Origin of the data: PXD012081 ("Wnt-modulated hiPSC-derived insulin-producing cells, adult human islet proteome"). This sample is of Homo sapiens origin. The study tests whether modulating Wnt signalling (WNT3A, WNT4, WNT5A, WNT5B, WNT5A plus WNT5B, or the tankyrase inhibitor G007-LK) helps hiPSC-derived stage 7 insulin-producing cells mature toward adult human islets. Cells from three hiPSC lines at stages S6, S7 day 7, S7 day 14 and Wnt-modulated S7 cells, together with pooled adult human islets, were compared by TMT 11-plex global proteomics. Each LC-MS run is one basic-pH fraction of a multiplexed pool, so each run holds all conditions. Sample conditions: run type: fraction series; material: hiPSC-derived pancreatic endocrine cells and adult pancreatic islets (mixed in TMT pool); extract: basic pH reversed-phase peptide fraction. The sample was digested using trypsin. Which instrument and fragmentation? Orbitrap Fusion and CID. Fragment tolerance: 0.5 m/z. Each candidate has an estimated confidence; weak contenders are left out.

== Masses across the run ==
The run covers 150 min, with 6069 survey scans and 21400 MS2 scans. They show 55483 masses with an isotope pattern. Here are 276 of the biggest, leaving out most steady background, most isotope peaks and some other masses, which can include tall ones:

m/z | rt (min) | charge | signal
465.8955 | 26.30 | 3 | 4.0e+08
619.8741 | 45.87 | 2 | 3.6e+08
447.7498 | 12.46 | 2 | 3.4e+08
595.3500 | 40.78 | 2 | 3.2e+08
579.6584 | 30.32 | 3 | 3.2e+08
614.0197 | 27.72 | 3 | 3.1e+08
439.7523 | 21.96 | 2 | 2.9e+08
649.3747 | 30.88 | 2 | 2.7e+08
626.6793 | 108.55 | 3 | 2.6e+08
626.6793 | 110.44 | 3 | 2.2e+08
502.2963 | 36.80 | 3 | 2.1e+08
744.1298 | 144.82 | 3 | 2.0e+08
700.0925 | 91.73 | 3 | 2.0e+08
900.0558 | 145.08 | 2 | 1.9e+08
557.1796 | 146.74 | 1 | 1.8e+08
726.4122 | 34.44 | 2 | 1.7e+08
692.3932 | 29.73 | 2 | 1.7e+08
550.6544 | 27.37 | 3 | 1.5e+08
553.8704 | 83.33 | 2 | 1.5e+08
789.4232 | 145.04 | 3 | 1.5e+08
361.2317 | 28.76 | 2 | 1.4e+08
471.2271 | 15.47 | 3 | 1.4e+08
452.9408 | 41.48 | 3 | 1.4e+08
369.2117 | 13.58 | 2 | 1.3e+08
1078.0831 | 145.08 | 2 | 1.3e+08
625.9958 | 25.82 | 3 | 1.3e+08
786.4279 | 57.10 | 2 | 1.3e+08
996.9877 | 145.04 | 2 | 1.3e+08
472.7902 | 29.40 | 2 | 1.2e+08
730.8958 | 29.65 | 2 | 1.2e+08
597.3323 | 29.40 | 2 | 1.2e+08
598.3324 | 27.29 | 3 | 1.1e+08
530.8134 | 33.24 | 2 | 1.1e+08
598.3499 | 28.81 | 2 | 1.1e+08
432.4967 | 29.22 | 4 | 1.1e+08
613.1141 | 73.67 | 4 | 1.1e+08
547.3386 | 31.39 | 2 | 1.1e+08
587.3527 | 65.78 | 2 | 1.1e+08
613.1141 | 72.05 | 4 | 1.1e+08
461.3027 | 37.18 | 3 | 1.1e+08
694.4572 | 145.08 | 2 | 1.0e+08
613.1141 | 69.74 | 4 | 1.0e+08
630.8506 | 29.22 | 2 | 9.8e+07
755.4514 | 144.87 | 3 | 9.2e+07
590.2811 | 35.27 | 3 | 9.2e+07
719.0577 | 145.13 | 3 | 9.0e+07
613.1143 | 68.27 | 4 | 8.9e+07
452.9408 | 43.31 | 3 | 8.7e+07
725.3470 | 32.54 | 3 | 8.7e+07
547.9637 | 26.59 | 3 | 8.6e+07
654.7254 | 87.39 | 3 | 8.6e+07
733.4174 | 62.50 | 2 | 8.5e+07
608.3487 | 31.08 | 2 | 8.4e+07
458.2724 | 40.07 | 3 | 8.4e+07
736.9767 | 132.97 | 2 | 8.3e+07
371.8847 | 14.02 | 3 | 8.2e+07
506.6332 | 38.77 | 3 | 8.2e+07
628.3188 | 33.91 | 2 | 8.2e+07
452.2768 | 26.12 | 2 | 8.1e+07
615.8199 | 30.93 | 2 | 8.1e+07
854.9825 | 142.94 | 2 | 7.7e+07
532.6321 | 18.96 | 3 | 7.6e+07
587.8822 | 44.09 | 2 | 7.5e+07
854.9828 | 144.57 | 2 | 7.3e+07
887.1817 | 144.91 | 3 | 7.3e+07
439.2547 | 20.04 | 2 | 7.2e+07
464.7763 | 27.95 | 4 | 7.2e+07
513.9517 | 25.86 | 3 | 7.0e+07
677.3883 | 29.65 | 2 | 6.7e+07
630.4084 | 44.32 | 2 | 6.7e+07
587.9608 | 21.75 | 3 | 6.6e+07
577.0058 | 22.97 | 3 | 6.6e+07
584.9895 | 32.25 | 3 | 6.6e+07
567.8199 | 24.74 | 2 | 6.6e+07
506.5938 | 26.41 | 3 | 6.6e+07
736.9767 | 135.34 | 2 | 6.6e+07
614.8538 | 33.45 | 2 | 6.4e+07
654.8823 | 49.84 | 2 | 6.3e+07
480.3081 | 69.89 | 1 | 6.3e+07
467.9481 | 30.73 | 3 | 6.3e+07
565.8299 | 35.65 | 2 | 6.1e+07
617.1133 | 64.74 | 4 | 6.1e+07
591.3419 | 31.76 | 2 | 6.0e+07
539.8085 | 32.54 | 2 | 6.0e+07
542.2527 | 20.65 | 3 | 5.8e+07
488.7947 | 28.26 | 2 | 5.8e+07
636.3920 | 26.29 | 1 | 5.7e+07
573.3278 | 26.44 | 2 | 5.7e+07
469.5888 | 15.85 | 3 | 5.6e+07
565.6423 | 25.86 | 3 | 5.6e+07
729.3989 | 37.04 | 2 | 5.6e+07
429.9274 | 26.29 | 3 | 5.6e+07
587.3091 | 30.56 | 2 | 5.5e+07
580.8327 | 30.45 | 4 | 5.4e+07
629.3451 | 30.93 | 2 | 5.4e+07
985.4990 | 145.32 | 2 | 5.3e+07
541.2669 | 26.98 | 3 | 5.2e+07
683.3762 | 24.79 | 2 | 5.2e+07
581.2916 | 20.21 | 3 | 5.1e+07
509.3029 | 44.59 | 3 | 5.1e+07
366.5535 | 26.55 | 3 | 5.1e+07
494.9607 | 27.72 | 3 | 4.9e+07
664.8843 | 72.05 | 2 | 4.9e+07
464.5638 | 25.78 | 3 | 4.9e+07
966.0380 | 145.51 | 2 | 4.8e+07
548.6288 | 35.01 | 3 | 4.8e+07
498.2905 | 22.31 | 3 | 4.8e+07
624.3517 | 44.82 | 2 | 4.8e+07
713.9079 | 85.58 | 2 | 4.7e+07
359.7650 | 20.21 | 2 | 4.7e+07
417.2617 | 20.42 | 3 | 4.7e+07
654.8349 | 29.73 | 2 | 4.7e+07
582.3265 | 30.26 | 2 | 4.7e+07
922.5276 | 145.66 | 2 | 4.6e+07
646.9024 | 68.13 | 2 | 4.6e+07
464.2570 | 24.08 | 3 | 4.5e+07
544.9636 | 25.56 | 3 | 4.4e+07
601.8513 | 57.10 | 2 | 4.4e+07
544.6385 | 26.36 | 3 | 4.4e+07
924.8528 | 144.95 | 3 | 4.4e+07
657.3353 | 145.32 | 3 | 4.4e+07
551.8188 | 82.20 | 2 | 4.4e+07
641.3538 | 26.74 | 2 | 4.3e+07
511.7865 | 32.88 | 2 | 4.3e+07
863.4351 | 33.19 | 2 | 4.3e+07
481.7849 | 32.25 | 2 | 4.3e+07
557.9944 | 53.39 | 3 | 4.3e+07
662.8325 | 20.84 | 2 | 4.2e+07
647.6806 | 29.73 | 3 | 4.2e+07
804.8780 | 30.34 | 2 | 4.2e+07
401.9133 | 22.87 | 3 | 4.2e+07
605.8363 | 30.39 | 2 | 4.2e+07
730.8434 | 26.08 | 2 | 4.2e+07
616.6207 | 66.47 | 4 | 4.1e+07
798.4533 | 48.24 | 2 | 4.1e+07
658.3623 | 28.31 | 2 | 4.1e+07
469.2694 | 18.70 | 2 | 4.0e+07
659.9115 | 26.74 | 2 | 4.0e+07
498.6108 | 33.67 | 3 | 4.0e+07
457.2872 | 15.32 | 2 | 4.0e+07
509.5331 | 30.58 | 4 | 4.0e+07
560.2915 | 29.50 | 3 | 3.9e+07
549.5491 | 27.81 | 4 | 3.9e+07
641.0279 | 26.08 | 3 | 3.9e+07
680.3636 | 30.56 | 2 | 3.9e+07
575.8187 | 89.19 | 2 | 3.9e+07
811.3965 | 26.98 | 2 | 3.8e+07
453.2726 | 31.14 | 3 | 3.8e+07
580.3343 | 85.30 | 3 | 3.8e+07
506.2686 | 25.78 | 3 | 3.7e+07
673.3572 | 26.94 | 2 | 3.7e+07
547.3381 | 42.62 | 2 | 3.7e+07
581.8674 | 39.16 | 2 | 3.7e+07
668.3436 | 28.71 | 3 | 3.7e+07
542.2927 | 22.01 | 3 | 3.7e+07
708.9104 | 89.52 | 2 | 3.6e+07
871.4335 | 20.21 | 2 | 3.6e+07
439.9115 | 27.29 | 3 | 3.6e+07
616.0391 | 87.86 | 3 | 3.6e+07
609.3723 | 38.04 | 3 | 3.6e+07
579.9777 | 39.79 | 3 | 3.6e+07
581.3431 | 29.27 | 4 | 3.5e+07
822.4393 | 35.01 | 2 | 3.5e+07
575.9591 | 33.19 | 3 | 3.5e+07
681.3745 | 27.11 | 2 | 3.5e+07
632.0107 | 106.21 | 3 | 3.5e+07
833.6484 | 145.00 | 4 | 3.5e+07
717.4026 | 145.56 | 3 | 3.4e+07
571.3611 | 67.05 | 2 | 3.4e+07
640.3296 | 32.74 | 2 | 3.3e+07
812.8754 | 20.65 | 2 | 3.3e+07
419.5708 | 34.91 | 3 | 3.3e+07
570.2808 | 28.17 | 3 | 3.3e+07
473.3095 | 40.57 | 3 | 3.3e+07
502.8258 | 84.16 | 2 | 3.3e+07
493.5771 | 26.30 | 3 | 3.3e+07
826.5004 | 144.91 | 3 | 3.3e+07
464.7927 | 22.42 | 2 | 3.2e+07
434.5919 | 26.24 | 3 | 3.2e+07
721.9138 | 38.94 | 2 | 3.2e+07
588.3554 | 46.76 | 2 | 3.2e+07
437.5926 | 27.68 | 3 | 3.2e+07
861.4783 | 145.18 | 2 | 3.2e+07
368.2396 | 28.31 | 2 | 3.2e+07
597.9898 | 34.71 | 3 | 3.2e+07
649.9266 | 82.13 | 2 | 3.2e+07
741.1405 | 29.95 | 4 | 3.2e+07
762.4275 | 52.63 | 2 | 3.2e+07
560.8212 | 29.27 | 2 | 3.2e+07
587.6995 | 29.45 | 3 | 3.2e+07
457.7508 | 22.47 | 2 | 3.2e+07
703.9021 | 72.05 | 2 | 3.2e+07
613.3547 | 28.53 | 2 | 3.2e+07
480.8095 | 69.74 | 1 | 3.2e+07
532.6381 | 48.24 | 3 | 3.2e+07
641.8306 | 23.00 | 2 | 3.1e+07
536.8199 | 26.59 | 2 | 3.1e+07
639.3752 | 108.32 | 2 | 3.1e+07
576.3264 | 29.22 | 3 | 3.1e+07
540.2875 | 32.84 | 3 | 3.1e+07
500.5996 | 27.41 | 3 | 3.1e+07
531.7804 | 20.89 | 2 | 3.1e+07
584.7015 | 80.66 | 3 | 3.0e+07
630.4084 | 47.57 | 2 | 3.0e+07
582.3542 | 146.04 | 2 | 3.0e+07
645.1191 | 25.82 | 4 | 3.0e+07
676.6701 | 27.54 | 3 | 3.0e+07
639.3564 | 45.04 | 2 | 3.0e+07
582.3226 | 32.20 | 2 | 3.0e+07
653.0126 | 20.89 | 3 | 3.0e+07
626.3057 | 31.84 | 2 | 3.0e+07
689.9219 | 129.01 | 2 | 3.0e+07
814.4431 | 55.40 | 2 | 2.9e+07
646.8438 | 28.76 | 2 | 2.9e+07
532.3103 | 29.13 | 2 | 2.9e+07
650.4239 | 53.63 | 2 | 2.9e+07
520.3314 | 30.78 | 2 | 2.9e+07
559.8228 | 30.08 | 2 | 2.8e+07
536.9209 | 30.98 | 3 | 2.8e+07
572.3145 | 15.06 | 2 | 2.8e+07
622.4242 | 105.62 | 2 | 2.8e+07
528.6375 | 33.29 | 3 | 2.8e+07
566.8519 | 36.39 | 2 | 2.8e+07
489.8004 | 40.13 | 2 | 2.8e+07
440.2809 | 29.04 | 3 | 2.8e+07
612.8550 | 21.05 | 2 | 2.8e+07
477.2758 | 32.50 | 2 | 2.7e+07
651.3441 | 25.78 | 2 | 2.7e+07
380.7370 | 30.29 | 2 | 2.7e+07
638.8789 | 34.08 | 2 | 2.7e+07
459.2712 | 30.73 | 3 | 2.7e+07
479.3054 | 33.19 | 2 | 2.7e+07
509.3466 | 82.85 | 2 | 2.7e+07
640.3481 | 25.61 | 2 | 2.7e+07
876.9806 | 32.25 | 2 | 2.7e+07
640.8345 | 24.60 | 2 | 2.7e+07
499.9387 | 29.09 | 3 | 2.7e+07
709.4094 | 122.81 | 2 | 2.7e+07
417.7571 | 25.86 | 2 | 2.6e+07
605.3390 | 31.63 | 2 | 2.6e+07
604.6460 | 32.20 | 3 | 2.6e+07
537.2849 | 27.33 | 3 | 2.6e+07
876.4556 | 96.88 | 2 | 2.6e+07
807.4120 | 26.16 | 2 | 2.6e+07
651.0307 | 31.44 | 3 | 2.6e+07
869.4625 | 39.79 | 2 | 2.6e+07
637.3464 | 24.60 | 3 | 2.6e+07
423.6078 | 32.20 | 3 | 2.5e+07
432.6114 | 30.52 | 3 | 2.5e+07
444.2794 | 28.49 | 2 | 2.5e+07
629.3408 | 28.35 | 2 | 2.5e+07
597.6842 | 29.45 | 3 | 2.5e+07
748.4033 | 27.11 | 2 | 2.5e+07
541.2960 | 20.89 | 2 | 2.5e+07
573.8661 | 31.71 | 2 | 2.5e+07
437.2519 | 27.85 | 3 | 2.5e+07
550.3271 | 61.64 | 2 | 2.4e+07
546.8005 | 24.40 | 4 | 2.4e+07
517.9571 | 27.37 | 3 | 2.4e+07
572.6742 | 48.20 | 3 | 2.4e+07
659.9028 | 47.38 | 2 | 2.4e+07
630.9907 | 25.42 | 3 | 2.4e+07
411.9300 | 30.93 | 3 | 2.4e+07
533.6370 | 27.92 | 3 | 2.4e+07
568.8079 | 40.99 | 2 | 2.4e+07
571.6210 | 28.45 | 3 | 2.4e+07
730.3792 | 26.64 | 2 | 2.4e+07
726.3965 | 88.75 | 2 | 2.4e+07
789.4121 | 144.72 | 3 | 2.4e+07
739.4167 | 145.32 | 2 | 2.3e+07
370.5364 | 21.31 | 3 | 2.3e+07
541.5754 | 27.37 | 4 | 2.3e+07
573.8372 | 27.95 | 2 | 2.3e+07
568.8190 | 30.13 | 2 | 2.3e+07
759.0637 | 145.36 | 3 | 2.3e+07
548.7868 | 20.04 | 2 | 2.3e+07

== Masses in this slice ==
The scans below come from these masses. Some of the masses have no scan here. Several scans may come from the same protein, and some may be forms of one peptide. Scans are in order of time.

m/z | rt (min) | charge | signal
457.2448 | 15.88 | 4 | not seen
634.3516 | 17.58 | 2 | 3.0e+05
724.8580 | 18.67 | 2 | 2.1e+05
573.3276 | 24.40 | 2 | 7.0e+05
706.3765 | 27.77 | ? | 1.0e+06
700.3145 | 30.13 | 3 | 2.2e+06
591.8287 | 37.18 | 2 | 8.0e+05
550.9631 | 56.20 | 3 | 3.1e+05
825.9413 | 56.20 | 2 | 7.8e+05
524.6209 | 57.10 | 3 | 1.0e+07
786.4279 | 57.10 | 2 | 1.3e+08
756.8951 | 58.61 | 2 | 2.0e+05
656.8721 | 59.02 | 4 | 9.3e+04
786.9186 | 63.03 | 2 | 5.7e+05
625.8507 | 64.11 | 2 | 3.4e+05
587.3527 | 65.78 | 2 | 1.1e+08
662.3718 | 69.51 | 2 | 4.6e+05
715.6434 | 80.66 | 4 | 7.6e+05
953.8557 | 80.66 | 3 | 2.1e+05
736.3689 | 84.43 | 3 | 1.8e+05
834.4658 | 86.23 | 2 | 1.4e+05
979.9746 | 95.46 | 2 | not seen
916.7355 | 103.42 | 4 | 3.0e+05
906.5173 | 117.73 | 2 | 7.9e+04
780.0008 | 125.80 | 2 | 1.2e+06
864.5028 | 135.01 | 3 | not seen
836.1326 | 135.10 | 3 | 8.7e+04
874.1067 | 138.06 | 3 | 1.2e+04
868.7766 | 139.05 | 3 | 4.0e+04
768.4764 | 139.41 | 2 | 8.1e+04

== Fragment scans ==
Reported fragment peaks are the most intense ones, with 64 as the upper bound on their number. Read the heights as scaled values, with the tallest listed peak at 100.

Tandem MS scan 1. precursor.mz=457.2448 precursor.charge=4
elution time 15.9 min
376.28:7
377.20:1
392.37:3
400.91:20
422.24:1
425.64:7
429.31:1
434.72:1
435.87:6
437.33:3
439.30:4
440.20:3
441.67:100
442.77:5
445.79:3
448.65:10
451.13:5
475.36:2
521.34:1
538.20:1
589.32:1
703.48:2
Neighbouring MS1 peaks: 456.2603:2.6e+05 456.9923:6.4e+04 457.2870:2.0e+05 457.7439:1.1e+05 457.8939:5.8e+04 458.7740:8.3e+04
Top hit: unknown

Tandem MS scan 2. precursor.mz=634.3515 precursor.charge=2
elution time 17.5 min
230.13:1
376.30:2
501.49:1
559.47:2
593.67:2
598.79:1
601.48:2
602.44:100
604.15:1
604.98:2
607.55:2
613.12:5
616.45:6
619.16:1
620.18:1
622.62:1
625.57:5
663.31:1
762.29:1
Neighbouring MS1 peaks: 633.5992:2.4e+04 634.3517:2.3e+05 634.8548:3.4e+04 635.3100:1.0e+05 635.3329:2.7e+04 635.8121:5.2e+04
Top hit: [TMT6plex]-M[Oxidation]EVASEK[TMT6plex]
Match confidence: probable, 90%
From: Nuclear pore complex protein Nup50 (NUP50, Q9UKX7)
Labelled peaks:
604.98 → b3

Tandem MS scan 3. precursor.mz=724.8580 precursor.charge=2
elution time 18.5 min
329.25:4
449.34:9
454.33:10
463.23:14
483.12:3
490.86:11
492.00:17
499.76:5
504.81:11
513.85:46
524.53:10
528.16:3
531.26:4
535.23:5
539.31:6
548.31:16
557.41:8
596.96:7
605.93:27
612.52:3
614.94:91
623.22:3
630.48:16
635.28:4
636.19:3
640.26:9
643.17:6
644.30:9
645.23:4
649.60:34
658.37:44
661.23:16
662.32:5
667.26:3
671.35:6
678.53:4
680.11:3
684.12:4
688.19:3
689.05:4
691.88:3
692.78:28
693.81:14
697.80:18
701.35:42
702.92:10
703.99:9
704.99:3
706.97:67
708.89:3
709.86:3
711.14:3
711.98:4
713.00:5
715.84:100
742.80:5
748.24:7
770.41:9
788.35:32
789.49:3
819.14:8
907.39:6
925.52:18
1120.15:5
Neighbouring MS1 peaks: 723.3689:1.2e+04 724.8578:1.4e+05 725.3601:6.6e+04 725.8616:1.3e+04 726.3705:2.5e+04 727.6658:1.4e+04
Top hit: [TMT6plex]-VTTVASHTSDSD
Match confidence: confident, 99%
From: Clusterin (CLU, P10909)
Labelled peaks:
661.23 → y6
748.24 → y7
329.25 → b1
531.26 → b3
630.48 → b4
701.35 → b5
788.35 → b6
925.52 → b7
463.23 → b7 2+
513.85 → b8 2+
557.41 → b9 2+
614.94 → b10 2+
658.37 → b11 2+
643.17 → y6-H2O
612.52 → b4-H2O
770.41 → b6-H2O
907.39 → b7-H2O
715.84 → p-H2O 2+
662.32 → y6 isotope
789.49 → b6 isotope

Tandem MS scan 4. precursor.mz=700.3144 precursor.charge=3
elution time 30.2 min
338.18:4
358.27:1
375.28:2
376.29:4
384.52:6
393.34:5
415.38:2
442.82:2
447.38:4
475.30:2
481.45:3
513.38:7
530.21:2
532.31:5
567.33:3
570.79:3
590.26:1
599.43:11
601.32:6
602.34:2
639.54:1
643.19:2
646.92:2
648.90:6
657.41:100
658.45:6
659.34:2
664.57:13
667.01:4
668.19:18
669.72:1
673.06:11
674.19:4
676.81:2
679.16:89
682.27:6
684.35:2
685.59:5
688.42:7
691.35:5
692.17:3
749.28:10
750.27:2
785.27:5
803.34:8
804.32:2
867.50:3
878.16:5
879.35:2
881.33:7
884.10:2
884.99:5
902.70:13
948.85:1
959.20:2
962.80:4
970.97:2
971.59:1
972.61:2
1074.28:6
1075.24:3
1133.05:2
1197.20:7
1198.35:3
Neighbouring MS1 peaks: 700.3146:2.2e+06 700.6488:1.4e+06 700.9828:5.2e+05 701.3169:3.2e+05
Top hit: [TMT6plex]-QGWTTVGDM[Oxidation]EGC[Carbamidomethyl]GHYR
Match confidence: confident, 99%
From: Misshapen-like kinase 1 (MINK1, Q8N4C8)
Labelled peaks:
338.18 → y2
532.31 → y4
749.28 → y6
878.16 → y7
513.38 → y8 2+
570.79 → y9 2+
599.43 → y10 2+
648.90 → y11 2+
601.32 → b3
803.34 → b5
902.70 → b6
881.33 → b14 2+
684.35 → b4-H2O
785.27 → b5-H2O
602.34 → b3 isotope
750.27 → y6 isotope
804.32 → b5 isotope
879.35 → y7 isotope

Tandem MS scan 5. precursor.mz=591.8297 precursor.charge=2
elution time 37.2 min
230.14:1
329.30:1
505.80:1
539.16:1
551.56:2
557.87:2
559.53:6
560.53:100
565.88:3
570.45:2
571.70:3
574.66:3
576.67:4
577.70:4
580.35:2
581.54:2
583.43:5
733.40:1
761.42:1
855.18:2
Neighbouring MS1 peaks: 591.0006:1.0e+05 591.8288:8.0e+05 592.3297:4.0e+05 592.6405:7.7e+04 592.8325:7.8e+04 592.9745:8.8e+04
Top hit: [TMT6plex]-VQFGVM[Oxidation]TR
Match confidence: possible, 60%
From: Hepatocyte growth factor-regulated tyrosine kinase substrate (HGS, O14964), if the peptide is right
Labelled peaks: none made

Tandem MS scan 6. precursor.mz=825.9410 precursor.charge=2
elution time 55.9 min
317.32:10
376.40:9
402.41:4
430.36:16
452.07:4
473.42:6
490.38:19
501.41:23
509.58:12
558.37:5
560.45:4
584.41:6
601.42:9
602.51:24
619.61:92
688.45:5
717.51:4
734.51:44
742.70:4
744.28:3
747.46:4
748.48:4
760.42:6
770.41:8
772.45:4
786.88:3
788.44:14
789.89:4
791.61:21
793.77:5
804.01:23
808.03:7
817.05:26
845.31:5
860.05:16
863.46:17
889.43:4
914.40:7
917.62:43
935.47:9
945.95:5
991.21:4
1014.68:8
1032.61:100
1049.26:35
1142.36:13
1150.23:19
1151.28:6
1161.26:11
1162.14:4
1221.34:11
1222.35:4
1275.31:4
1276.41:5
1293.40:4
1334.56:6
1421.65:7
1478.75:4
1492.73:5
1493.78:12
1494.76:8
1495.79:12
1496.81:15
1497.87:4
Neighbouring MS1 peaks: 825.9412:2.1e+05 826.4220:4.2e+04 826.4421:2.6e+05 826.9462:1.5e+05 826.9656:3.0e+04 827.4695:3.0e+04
Top hit: [TMT6plex]-SLATWEN[Deamidated]ENK[TMT6plex]
Match confidence: confident, 99%
From: Cellular retinoic acid-binding protein 1 (CRABP1, P29762)
Labelled peaks:
376.40 → y1
490.38 → y2
619.61 → y3
734.51 → y4
863.46 → y5
1049.26 → y6
317.32 → b1
430.36 → b2
501.41 → b3
602.51 → b4
788.44 → b5
917.62 → b6
1032.61 → b7
601.42 → y3-H2O
717.51 → y4-NH3
584.41 → b4-H2O
770.41 → b5-H2O
1014.68 → b7-H2O
402.41 → a2
817.05 → p-H2O 2+

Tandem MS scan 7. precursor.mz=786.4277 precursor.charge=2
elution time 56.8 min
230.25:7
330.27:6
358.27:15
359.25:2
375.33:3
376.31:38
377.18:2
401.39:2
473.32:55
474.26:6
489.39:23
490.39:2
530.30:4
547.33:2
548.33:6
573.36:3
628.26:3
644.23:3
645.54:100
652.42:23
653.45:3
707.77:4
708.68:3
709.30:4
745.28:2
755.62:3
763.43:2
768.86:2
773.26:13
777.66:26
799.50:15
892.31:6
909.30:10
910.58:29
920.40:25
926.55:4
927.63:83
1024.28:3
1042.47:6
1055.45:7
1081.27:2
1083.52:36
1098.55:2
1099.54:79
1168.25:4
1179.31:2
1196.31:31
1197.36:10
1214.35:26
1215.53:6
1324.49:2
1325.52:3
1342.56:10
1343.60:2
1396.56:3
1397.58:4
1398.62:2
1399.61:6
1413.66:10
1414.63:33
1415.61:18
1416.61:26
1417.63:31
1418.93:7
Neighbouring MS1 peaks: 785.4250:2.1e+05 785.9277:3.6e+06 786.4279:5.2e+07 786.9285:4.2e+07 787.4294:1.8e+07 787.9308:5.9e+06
Top hit: [TMT6plex]-QDGDQFYIK[TMT6plex]
Match confidence: confident, 99%
From: Cellular retinoic acid-binding protein 1 (CRABP1, P29762)
Labelled peaks:
376.31 → y1
489.39 → y2
652.42 → y3
799.50 → y4
927.63 → y5
1042.47 → y6
1099.54 → y7
358.27 → b1
473.32 → b2
530.30 → b3
773.26 → b5
920.40 → b6
1083.52 → b7
910.58 → y5-NH3
628.26 → b4-NH3
330.27 → a1
1055.45 → a7
777.66 → p-H2O 2+
377.18 → y1 isotope
474.26 → b2 isotope
490.39 → y2 isotope
653.45 → y3 isotope

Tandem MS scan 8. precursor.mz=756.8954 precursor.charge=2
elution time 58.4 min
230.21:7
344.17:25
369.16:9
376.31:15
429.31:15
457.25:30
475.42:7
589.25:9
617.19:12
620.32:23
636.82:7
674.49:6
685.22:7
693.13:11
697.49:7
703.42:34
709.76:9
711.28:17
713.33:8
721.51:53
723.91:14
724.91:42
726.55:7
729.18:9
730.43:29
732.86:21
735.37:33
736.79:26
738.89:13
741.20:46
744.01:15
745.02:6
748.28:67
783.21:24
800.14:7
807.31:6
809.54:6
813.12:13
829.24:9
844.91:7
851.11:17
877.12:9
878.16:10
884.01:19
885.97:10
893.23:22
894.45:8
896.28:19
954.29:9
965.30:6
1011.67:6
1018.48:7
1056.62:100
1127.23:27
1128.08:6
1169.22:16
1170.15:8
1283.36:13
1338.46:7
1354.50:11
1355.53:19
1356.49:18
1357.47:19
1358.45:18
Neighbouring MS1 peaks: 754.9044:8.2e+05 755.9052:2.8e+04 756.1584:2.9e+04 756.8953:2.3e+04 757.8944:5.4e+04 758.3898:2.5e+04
Top hit: [TMT6plex]-NIYYLC[Carbamidomethyl]APNR
Match confidence: confident, 99%
From: Heat shock protein 75 kDa, mitochondrial (TRAP1, Q12931)
Labelled peaks:
617.19 → y5
730.43 → y6
893.23 → y7
344.17 → b1
620.32 → b3
783.21 → b4
896.28 → b5
1338.46 → b9
369.16 → y3-NH3
713.33 → y6-NH3
429.31 → a2
457.25 → y4 or b2
1056.62 → y8 or b6
748.28 → p-H2O 2+

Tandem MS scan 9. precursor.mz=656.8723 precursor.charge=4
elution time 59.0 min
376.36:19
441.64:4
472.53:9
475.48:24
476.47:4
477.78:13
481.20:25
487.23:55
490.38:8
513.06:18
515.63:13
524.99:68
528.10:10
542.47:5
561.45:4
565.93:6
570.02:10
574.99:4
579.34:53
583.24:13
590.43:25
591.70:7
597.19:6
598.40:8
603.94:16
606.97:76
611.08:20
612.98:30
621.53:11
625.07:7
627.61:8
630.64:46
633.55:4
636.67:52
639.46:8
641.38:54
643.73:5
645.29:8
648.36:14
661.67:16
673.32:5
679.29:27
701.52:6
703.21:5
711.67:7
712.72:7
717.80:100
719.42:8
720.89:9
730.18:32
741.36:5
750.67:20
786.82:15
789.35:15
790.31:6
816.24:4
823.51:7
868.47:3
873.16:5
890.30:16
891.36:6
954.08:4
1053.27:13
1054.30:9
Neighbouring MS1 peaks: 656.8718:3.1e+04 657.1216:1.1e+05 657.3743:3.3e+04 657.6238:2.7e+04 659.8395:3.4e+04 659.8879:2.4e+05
Top hit: [TMT6plex]-K[TMT6plex]GSYNP[Oxidation]VTHIYTAQDVK[TMT6plex]
Match confidence: possible, 50%
From: Beta-hexosaminidase subunit alpha (HEXA, P06865), if the peptide is right
Labelled peaks:
376.36 → y1
475.48 → y2
590.43 → y3
789.35 → y5
890.30 → y6
561.45 → b6 2+
611.08 → b7 2+
661.67 → b8 2+
730.18 → b9 2+
487.23 → b9 3+
786.82 → b10 2+
524.99 → b10 3+
579.34 → b11 3+
612.98 → b12 3+
954.08 → b13 2+
636.67 → b13 3+
679.29 → b14 3+
717.80 → b15 3+
750.67 → b16 3+
720.89 → b9-H2O 2+
476.47 → y2 isotope
790.31 → y5 isotope
891.36 → y6 isotope

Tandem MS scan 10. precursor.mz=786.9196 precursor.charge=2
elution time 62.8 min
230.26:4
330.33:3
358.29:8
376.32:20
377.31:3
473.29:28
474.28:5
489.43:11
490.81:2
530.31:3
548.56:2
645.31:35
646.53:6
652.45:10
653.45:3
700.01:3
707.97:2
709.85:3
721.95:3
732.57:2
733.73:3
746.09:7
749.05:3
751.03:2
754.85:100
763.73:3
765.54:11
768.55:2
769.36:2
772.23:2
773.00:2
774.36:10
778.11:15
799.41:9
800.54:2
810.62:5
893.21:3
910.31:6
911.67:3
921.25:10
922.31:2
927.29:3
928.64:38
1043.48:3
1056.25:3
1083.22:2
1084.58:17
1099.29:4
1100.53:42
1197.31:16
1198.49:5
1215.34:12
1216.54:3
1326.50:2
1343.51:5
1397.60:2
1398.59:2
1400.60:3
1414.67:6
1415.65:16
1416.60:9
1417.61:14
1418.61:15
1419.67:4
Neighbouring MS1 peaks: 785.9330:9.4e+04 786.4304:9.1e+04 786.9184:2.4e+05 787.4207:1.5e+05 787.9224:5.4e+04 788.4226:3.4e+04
Compared with scan 7, the neutral mass is about 0.98 Da heavier. Recurring here: scan 7's b2, b3, y1, y2, y3 and y4.
Top hit: [TMT6plex]-QDGDQ[Deamidated]FYIK[TMT6plex]
Match confidence: confident, 98%
From: Cellular retinoic acid-binding protein 1 (CRABP1, P29762)
Labelled peaks:
376.32 → y1
489.43 → y2
652.45 → y3
799.41 → y4
928.64 → y5
1043.48 → y6
1100.53 → y7
1215.34 → y8
473.29 → b2
530.31 → b3
645.31 → b4
774.36 → b5
921.25 → b6
1084.58 → b7
911.67 → y5-NH3
330.33 → a1
778.11 → p-H2O 2+
377.31 → y1 isotope
474.28 → b2 isotope
653.45 → y3 isotope
800.54 → y4 isotope
922.31 → b6 isotope
1216.54 → y8 isotope

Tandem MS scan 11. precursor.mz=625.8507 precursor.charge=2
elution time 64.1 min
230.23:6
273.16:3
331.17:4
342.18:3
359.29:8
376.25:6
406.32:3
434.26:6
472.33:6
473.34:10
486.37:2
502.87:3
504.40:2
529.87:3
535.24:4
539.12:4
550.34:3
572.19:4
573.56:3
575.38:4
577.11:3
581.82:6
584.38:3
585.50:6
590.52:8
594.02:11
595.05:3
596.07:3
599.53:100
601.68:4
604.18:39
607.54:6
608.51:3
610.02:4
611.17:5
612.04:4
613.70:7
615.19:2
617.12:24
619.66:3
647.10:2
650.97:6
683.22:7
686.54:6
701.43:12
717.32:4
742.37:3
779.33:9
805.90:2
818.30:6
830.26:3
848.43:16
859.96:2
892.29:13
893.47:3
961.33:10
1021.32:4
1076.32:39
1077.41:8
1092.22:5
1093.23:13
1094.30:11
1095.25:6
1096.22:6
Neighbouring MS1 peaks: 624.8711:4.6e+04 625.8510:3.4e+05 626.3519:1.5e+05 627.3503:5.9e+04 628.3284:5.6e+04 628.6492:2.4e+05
Top hit: [TMT6plex]-ELQTFIDR
Match confidence: confident, 99%
From: Microtubule cross-linking factor 3 (MTCL3, Q5TF21)
Labelled peaks:
550.34 → y4
779.33 → y6
892.29 → y7
359.29 → b1
472.33 → b2
701.43 → b4
848.43 → b5
961.33 → b6
1076.32 → b7
331.17 → a1
617.12 → p-H2O 2+
893.47 → y7 isotope
1077.41 → b7 isotope

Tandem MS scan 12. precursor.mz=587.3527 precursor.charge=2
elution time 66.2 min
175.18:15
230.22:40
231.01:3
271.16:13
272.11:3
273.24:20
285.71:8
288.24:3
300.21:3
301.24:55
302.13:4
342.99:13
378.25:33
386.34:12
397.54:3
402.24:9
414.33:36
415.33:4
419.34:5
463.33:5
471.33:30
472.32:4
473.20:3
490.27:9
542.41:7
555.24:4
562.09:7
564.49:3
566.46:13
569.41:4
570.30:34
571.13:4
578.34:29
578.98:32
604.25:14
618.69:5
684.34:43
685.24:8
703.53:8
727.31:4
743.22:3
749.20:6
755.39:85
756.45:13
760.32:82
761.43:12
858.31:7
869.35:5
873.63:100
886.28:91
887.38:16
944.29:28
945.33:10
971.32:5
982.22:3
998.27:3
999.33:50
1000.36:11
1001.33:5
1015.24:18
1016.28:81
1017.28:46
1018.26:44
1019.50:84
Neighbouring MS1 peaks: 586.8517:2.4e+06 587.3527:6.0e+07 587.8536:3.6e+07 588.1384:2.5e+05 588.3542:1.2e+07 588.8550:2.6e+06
Top hit: [TMT6plex]-ALGVNAMLR
Match confidence: confident, 99%
From: Cellular retinoic acid-binding protein 1 (CRABP1, P29762)
Labelled peaks:
175.18 → y1
288.24 → y2
419.34 → y3
490.27 → y4
604.25 → y5
703.53 → y6
760.32 → y7
873.63 → y8
301.24 → b1
414.33 → b2
471.33 → b3
570.30 → b4
684.34 → b5
755.39 → b6
886.28 → b7
999.33 → b8
271.16 → y2-NH3
402.24 → y3-NH3
743.22 → y7-NH3
869.35 → b7-NH3
273.24 → a1
386.34 → a2
542.41 → a4
727.31 → a6
578.34 → p-H2O 2+
415.33 → b2 isotope
472.32 → b3 isotope
571.13 → b4 isotope
685.24 → b5 isotope
756.45 → b6 isotope
761.43 → y7 isotope
887.38 → b7 isotope
1000.36 → b8 isotope

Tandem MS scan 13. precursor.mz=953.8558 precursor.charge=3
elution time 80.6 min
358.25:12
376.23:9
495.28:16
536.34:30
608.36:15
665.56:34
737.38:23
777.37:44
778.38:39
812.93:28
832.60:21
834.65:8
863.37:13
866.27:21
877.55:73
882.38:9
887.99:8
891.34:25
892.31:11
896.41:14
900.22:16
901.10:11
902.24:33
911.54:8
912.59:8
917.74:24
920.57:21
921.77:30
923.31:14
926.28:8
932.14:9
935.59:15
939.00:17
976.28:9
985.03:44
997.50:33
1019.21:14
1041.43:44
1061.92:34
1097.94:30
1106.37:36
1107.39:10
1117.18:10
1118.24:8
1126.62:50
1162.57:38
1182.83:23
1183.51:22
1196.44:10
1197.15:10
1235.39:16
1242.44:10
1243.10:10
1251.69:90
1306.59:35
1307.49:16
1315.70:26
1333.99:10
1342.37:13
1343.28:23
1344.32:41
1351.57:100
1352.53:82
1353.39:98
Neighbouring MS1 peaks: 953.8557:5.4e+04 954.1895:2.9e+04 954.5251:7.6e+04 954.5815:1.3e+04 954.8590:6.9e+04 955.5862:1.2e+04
Top hit: [TMT6plex]-QHLEETTQK[TMT6plex]AESQLLEC[Carbamidomethyl]K[TMT6plex]
Match confidence: confident, 99%
From: Nucleoprotein TPR (TPR, P12270)
Labelled peaks:
376.23 → y1
536.34 → y2
891.34 → y5
1106.37 → y7
1235.39 → y8
1306.59 → y9
832.60 → y10 2+
896.41 → y11 2+
997.50 → y13 2+
1061.92 → y14 2+
1126.62 → y15 2+
1183.51 → y16 2+
1251.69 → y17 2+
834.65 → y17 3+
495.28 → b2
608.36 → b3
737.38 → b4
866.27 → b5
1196.44 → b8
777.37 → b9 2+
812.93 → b10 2+
877.55 → b11 2+
985.03 → b13 2+
1041.43 → b14 2+
1097.94 → b15 2+
1162.57 → b16 2+
358.25 → b1 or y1-H2O
665.56 → y13 3+ or y3
892.31 → y5 isotope
1107.39 → y7 isotope
1307.49 → y9 isotope

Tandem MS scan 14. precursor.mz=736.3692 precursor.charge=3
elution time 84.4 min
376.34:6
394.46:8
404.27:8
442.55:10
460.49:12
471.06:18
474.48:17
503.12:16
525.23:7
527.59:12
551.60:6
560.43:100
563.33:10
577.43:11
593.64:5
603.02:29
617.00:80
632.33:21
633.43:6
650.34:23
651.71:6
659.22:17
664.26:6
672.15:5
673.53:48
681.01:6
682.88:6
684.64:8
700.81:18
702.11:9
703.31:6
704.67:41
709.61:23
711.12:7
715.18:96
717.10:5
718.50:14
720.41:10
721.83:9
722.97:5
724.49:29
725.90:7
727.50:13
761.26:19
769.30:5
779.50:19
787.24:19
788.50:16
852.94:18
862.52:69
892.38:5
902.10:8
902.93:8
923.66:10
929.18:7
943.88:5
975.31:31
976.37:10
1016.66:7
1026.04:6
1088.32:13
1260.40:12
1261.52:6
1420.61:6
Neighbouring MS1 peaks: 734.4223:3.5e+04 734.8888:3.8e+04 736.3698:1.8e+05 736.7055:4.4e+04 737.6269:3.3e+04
Top hit: [TMT6plex]-SFVSHC[Carbamidomethyl]GDLLTEEVTQR
Match confidence: confident, 99%
From: HEAT repeat-containing protein 5A (HEATR5A, Q86XA9)
Labelled peaks:
404.27 → y3
503.12 → y4
632.33 → y5
761.26 → y6
862.52 → y7
975.31 → y8
1088.32 → y9
1260.40 → y11
1420.61 → y12
563.33 → b3
650.34 → b4
787.24 → b5
474.48 → b6 2+
560.43 → b8 2+
617.00 → b9 2+
673.53 → b10 2+
788.50 → b12 2+
852.94 → b13 2+
769.30 → b5-H2O
929.18 → b6-H2O
664.26 → b10-H2O 2+
943.88 → b15-H2O 2+
779.50 → y13 2+ or b12-H2O 2+
633.43 → y5 isotope
976.37 → y8 isotope
1261.52 → y11 isotope

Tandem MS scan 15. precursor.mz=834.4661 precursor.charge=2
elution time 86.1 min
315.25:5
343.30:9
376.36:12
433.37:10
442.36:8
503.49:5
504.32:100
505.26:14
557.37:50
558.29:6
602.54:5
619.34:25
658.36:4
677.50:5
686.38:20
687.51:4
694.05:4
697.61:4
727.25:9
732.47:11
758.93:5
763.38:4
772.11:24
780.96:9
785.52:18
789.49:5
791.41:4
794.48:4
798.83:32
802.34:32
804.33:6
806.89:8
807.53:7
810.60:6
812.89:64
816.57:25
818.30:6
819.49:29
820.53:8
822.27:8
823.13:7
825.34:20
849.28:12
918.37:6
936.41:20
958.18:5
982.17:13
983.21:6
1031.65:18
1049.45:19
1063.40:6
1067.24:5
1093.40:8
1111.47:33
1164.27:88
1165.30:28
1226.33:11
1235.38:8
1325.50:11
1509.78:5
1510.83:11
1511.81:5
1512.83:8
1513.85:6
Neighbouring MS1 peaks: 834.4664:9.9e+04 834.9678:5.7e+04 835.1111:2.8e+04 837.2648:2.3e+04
Top hit: [TMT6plex]-LVDEYSLN[Deamidated]AGK[TMT6plex]
Match confidence: confident, 99%
From: Hexokinase-1 (HK1, P19367)
Labelled peaks:
376.36 → y1
433.37 → y2
504.32 → y3
619.34 → y4
732.47 → y5
819.49 → y6
1111.47 → y8
1226.33 → y9
1325.50 → y10
343.30 → b1
442.36 → b2
557.37 → b3
686.38 → b4
849.28 → b5
936.41 → b6
1049.45 → b7
1164.27 → b8
1235.38 → b9
802.34 → y6-NH3
1093.40 → y8-H2O
918.37 → b6-H2O
1031.65 → b7-H2O
315.25 → a1
658.36 → a4
825.34 → p-H2O 2+
505.26 → y3 isotope
558.29 → b3 isotope
687.51 → b4 isotope
820.53 → y6 isotope
1165.30 → b8 isotope

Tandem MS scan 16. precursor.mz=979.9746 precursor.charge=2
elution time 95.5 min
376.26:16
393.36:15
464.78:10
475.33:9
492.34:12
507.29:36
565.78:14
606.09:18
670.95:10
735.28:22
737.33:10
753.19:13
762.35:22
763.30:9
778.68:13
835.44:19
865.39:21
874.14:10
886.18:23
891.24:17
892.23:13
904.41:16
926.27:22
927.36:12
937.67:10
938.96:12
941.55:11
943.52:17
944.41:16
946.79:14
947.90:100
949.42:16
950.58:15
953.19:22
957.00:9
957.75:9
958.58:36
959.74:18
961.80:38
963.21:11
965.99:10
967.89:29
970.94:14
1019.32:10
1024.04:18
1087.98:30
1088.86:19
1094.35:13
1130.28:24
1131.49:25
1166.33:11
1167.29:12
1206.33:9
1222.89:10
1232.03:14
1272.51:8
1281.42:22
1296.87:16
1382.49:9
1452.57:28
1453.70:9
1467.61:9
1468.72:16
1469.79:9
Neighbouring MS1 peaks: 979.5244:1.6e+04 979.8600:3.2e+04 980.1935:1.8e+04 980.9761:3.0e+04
Top hit: [TMT6plex]-YVNMQDPEMDMK[TMT6plex]
Match confidence: confident, 99%
From: NADH dehydrogenase [ubiquinone] iron-sulfur protein 8, mitochondrial (NDUFS8, O00217)
Labelled peaks:
376.26 → y1
507.29 → y2
753.19 → y4
1094.35 → y7
1467.61 → y10
492.34 → b2
737.33 → b4
865.39 → b5
1452.57 → b10
735.28 → y4-H2O
970.94 → p-H2O 2+
1453.70 → b10 isotope

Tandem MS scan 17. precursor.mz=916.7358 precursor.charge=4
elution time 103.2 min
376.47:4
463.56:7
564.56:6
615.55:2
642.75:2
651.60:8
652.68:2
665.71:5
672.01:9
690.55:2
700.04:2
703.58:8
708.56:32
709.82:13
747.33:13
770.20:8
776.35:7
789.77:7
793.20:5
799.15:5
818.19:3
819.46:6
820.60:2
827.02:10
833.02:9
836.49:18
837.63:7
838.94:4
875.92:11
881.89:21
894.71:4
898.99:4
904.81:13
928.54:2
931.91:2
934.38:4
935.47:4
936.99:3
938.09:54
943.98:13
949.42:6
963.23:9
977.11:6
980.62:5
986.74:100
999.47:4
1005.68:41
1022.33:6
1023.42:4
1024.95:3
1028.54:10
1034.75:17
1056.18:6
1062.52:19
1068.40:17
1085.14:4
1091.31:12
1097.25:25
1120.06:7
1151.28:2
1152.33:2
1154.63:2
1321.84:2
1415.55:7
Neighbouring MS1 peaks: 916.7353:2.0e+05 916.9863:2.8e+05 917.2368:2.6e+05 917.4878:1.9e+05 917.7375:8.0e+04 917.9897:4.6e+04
Top hit: [TMT6plex]-STQTAEDK[TMT6plex]EEPLHSIISSTESVQGSTSK[TMT6plex]
Match confidence: confident, 99%
From: Heat shock protein 75 kDa, mitochondrial (TRAP1, Q12931)
Labelled peaks:
376.47 → y1
463.56 → y2
564.56 → y3
651.60 → y4
708.56 → y5
836.49 → y6
827.02 → y14 2+
894.71 → b12 2+
963.23 → b13 2+
881.89 → b20 3+
943.98 → b22 3+
1097.25 → b27 3+
1005.68 → b24 3+ or y8-NH3
652.68 → y4 isotope
837.63 → y6 isotope

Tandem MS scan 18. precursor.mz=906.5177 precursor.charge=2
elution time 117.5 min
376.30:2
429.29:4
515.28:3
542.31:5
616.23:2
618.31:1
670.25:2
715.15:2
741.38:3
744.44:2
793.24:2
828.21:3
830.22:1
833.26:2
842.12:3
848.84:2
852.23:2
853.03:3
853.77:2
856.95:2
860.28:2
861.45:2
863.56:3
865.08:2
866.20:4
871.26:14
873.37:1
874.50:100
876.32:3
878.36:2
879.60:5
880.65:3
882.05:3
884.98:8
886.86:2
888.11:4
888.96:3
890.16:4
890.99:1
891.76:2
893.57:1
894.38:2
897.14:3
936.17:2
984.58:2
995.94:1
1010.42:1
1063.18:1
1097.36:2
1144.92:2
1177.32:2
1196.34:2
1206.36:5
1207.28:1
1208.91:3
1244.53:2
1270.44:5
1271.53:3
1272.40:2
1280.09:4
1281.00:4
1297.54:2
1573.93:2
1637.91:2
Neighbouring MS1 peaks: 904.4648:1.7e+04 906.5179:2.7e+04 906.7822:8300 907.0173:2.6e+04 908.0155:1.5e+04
Top hit: [TMT6plex]-AQLPVM[Oxidation]VIVTPQDR
Match confidence: probable, 90%
From: Nucleolar protein 6 (NOL6, Q9H6R4)
Labelled peaks:
515.28 → y4
429.29 → b2
542.31 → b3
984.58 → b7
1297.54 → b10

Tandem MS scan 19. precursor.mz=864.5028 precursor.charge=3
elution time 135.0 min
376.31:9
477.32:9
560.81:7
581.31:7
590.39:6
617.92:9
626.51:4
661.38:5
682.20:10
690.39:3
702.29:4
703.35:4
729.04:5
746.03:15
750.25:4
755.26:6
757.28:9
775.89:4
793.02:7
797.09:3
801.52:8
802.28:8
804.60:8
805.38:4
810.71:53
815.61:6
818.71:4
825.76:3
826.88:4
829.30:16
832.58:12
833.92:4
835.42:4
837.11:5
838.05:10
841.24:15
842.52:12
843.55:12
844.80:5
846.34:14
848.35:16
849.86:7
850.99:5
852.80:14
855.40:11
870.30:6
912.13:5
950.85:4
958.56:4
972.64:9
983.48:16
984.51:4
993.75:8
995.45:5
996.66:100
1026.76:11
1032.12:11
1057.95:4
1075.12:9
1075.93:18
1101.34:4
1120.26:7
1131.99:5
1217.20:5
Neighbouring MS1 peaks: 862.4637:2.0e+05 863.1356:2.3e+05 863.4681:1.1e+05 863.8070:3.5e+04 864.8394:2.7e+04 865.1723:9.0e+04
Top hit: [TMT6plex]-LVSNNILHNQQELPTALTK[TMT6plex]
Match confidence: confident, 99%
From: Reticulon-4 (RTN4, Q9NQC3)
Labelled peaks:
376.31 → y1
477.32 → y2
590.39 → y3
661.38 → y4
972.64 → y7
1032.12 → y16 2+
1075.93 → y17 2+
983.48 → b7
560.81 → b8 2+
617.92 → b9 2+
682.20 → b10 2+
746.03 → b11 2+
810.71 → b12 2+
801.52 → b12-H2O 2+
842.52 → y6-NH3 or a6
984.51 → b7 isotope

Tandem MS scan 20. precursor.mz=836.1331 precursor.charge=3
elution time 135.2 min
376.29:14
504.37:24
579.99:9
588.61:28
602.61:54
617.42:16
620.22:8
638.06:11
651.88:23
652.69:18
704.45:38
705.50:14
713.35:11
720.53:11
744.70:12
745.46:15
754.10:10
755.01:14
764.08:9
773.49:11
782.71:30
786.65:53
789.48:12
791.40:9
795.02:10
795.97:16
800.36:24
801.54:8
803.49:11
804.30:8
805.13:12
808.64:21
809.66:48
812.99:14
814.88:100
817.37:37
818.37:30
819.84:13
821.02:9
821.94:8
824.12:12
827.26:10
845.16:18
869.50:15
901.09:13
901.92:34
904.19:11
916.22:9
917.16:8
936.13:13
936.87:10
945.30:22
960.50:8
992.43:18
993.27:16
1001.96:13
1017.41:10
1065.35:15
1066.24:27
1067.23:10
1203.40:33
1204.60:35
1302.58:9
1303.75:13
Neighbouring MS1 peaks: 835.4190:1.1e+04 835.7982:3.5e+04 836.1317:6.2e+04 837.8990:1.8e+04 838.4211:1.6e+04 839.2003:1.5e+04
Top hit: unidentified

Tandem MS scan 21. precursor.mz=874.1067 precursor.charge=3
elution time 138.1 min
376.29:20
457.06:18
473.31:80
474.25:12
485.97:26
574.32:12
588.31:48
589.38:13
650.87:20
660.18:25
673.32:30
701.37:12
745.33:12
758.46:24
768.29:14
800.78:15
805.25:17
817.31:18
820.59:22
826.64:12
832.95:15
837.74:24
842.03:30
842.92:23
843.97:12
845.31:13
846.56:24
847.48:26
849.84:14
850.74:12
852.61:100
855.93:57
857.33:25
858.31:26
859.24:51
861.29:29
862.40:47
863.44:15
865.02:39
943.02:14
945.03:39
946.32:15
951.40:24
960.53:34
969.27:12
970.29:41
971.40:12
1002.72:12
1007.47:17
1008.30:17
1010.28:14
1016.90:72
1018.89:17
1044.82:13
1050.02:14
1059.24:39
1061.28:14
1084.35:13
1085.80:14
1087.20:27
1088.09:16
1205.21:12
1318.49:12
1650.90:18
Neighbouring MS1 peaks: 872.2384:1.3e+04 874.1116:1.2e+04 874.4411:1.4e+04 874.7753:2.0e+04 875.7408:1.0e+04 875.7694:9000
Top hit: [TMT6plex]-C[Carbamidomethyl]IAVGESDGSIW[Dioxidation]NPDGIDPK[TMT6plex]
Match confidence: probable, 90%
From: Glutamate dehydrogenase 1, mitochondrial (GLUD1, P00367) (or a close relative)
Labelled peaks:
376.29 → y1
473.31 → y2
588.31 → y3
701.37 → y4
758.46 → y5
970.29 → y7
485.97 → y7 2+
837.74 → y13 2+
1059.24 → y18 2+
574.32 → b3
673.32 → b4
1318.49 → b11
960.53 → b16 2+
1016.90 → b17 2+
650.87 → b11-H2O 2+
951.40 → b16-H2O 2+
946.32 → b7 or y15 2+
474.25 → y2 isotope
589.38 → y3 isotope
971.40 → y7 isotope

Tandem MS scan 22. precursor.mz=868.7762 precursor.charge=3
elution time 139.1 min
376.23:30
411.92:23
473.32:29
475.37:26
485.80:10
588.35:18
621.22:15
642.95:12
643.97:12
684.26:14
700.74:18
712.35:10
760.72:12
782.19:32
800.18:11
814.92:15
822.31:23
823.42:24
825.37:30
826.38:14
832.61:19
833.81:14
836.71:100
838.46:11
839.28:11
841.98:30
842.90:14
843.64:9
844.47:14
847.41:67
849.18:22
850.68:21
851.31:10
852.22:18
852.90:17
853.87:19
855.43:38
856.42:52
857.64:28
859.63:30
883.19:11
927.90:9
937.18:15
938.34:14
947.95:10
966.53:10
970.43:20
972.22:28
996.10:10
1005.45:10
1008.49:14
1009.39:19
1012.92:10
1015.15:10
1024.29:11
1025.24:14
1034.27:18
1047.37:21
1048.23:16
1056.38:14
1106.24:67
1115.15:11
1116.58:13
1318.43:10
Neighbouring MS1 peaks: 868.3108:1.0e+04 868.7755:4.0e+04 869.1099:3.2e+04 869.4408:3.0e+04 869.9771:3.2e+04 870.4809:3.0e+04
Top hit: [TMT6plex]-C[Carbamidomethyl]IAVGESDGSIW[Oxidation]NPDGIDPK[TMT6plex]
Match confidence: possible, 40%
From: Glutamate dehydrogenase 1, mitochondrial (GLUD1, P00367) (or a close relative), if the peptide is right
Labelled peaks:
376.23 → y1
473.32 → y2
588.35 → y3
970.43 → y7
485.80 → y7 2+
700.74 → y10 2+
966.53 → y16 2+
859.63 → b6
1115.15 → b19 2+
855.43 → y6-H2O
856.42 → y6-NH3
712.35 → b5-H2O
1106.24 → b19-H2O 2+
475.37 → a2

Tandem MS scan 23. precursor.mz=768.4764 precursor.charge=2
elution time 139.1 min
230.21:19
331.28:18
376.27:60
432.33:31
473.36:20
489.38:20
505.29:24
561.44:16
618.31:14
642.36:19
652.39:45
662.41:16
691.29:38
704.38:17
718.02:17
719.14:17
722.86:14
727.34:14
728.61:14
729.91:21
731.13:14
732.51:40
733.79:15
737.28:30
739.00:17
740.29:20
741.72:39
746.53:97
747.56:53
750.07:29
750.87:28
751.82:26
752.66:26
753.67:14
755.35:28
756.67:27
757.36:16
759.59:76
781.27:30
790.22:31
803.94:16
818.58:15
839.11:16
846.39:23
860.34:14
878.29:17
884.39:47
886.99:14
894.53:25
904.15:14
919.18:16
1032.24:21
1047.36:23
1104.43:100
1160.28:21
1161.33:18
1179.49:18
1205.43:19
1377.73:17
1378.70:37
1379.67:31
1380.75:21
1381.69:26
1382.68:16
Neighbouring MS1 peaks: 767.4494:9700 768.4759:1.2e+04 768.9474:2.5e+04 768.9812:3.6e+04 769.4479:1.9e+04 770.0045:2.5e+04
Top hit: [TMT6plex]-TTPLLEYIK[TMT6plex]
Match confidence: confident, 99%
From: Regulator of nonsense transcripts 3A (UPF3A, Q9H1J1)
Labelled peaks:
376.27 → y1
489.38 → y2
652.39 → y3
781.27 → y4
894.53 → y5
1104.43 → y7
1205.43 → y8
331.28 → b1
432.33 → b2
642.36 → b4
755.35 → b5
884.39 → b6
1047.36 → b7
737.28 → b5-H2O
759.59 → p-H2O 2+

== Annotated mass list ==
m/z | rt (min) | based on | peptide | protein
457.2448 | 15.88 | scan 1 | unassigned | -
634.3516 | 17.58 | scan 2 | [TMT6plex]-M[Oxidation]EVASEK[TMT6plex] | NUP50
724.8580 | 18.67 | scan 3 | [TMT6plex]-VTTVASHTSDSD | CLU
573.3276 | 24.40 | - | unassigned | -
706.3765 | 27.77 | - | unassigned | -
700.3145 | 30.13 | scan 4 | [TMT6plex]-QGWTTVGDM[Oxidation]EGC[Carbamidomethyl]GHYR | MINK1
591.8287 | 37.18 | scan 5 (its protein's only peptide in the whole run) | [TMT6plex]-VQFGVM[Oxidation]TR (uncertain) | HGS, if the peptide is right (rests on one peptide)
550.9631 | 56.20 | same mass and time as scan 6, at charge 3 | [TMT6plex]-SLATWEN[Deamidated]ENK[TMT6plex] | CRABP1
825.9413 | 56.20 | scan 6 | [TMT6plex]-SLATWEN[Deamidated]ENK[TMT6plex] | CRABP1
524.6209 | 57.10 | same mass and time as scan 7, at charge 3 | [TMT6plex]-QDGDQFYIK[TMT6plex] | CRABP1
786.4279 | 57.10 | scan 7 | [TMT6plex]-QDGDQFYIK[TMT6plex] | CRABP1
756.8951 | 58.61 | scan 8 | [TMT6plex]-NIYYLC[Carbamidomethyl]APNR | TRAP1
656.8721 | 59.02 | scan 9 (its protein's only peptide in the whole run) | [TMT6plex]-K[TMT6plex]GSYNP[Oxidation]VTHIYTAQDVK[TMT6plex] (uncertain) | HEXA, if the peptide is right (rests on one peptide)
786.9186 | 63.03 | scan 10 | [TMT6plex]-QDGDQ[Deamidated]FYIK[TMT6plex] | CRABP1
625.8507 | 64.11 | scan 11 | [TMT6plex]-ELQTFIDR | MTCL3
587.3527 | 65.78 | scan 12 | [TMT6plex]-ALGVNAMLR | CRABP1
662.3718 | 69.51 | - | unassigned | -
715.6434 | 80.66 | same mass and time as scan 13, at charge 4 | [TMT6plex]-QHLEETTQK[TMT6plex]AESQLLEC[Carbamidomethyl]K[TMT6plex] | TPR
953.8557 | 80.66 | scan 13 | [TMT6plex]-QHLEETTQK[TMT6plex]AESQLLEC[Carbamidomethyl]K[TMT6plex] | TPR
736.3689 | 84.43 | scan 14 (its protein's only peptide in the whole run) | [TMT6plex]-SFVSHC[Carbamidomethyl]GDLLTEEVTQR | HEATR5A (rests on one peptide)
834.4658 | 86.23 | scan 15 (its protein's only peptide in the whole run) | [TMT6plex]-LVDEYSLN[Deamidated]AGK[TMT6plex] | HK1 (rests on one peptide)
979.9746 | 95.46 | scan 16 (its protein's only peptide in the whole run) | [TMT6plex]-YVNMQDPEMDMK[TMT6plex] | NDUFS8 (rests on one peptide)
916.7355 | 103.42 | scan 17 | [TMT6plex]-STQTAEDK[TMT6plex]EEPLHSIISSTESVQGSTSK[TMT6plex] | TRAP1
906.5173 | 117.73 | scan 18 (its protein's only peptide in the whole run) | [TMT6plex]-AQLPVM[Oxidation]VIVTPQDR | NOL6 (rests on one peptide)
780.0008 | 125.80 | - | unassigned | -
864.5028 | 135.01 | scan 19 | [TMT6plex]-LVSNNILHNQQELPTALTK[TMT6plex] | RTN4
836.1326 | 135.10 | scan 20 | unassigned | -
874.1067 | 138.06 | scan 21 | [TMT6plex]-C[Carbamidomethyl]IAVGESDGSIW[Dioxidation]NPDGIDPK[TMT6plex] | GLUD1 (or a close relative)
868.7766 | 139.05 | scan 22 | [TMT6plex]-C[Carbamidomethyl]IAVGESDGSIW[Oxidation]NPDGIDPK[TMT6plex] (only a guess) | GLUD1 (or a close relative), if the peptide is right
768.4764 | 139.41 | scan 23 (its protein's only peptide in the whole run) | [TMT6plex]-TTPLLEYIK[TMT6plex] | UPF3A (rests on one peptide)

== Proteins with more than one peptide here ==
- Scans 6, 7, 10 and 12: 3 peptides of Cellular retinoic acid-binding protein 1 (CRABP1, P29762). These scans cover residues 22-30, 46-54 and 84-93 of its 137 residues.
- Scans 8 and 17: 2 peptides of Heat shock protein 75 kDa, mitochondrial (TRAP1, Q12931). These scans cover residues 60-87 and 496-505 of its 704 residues.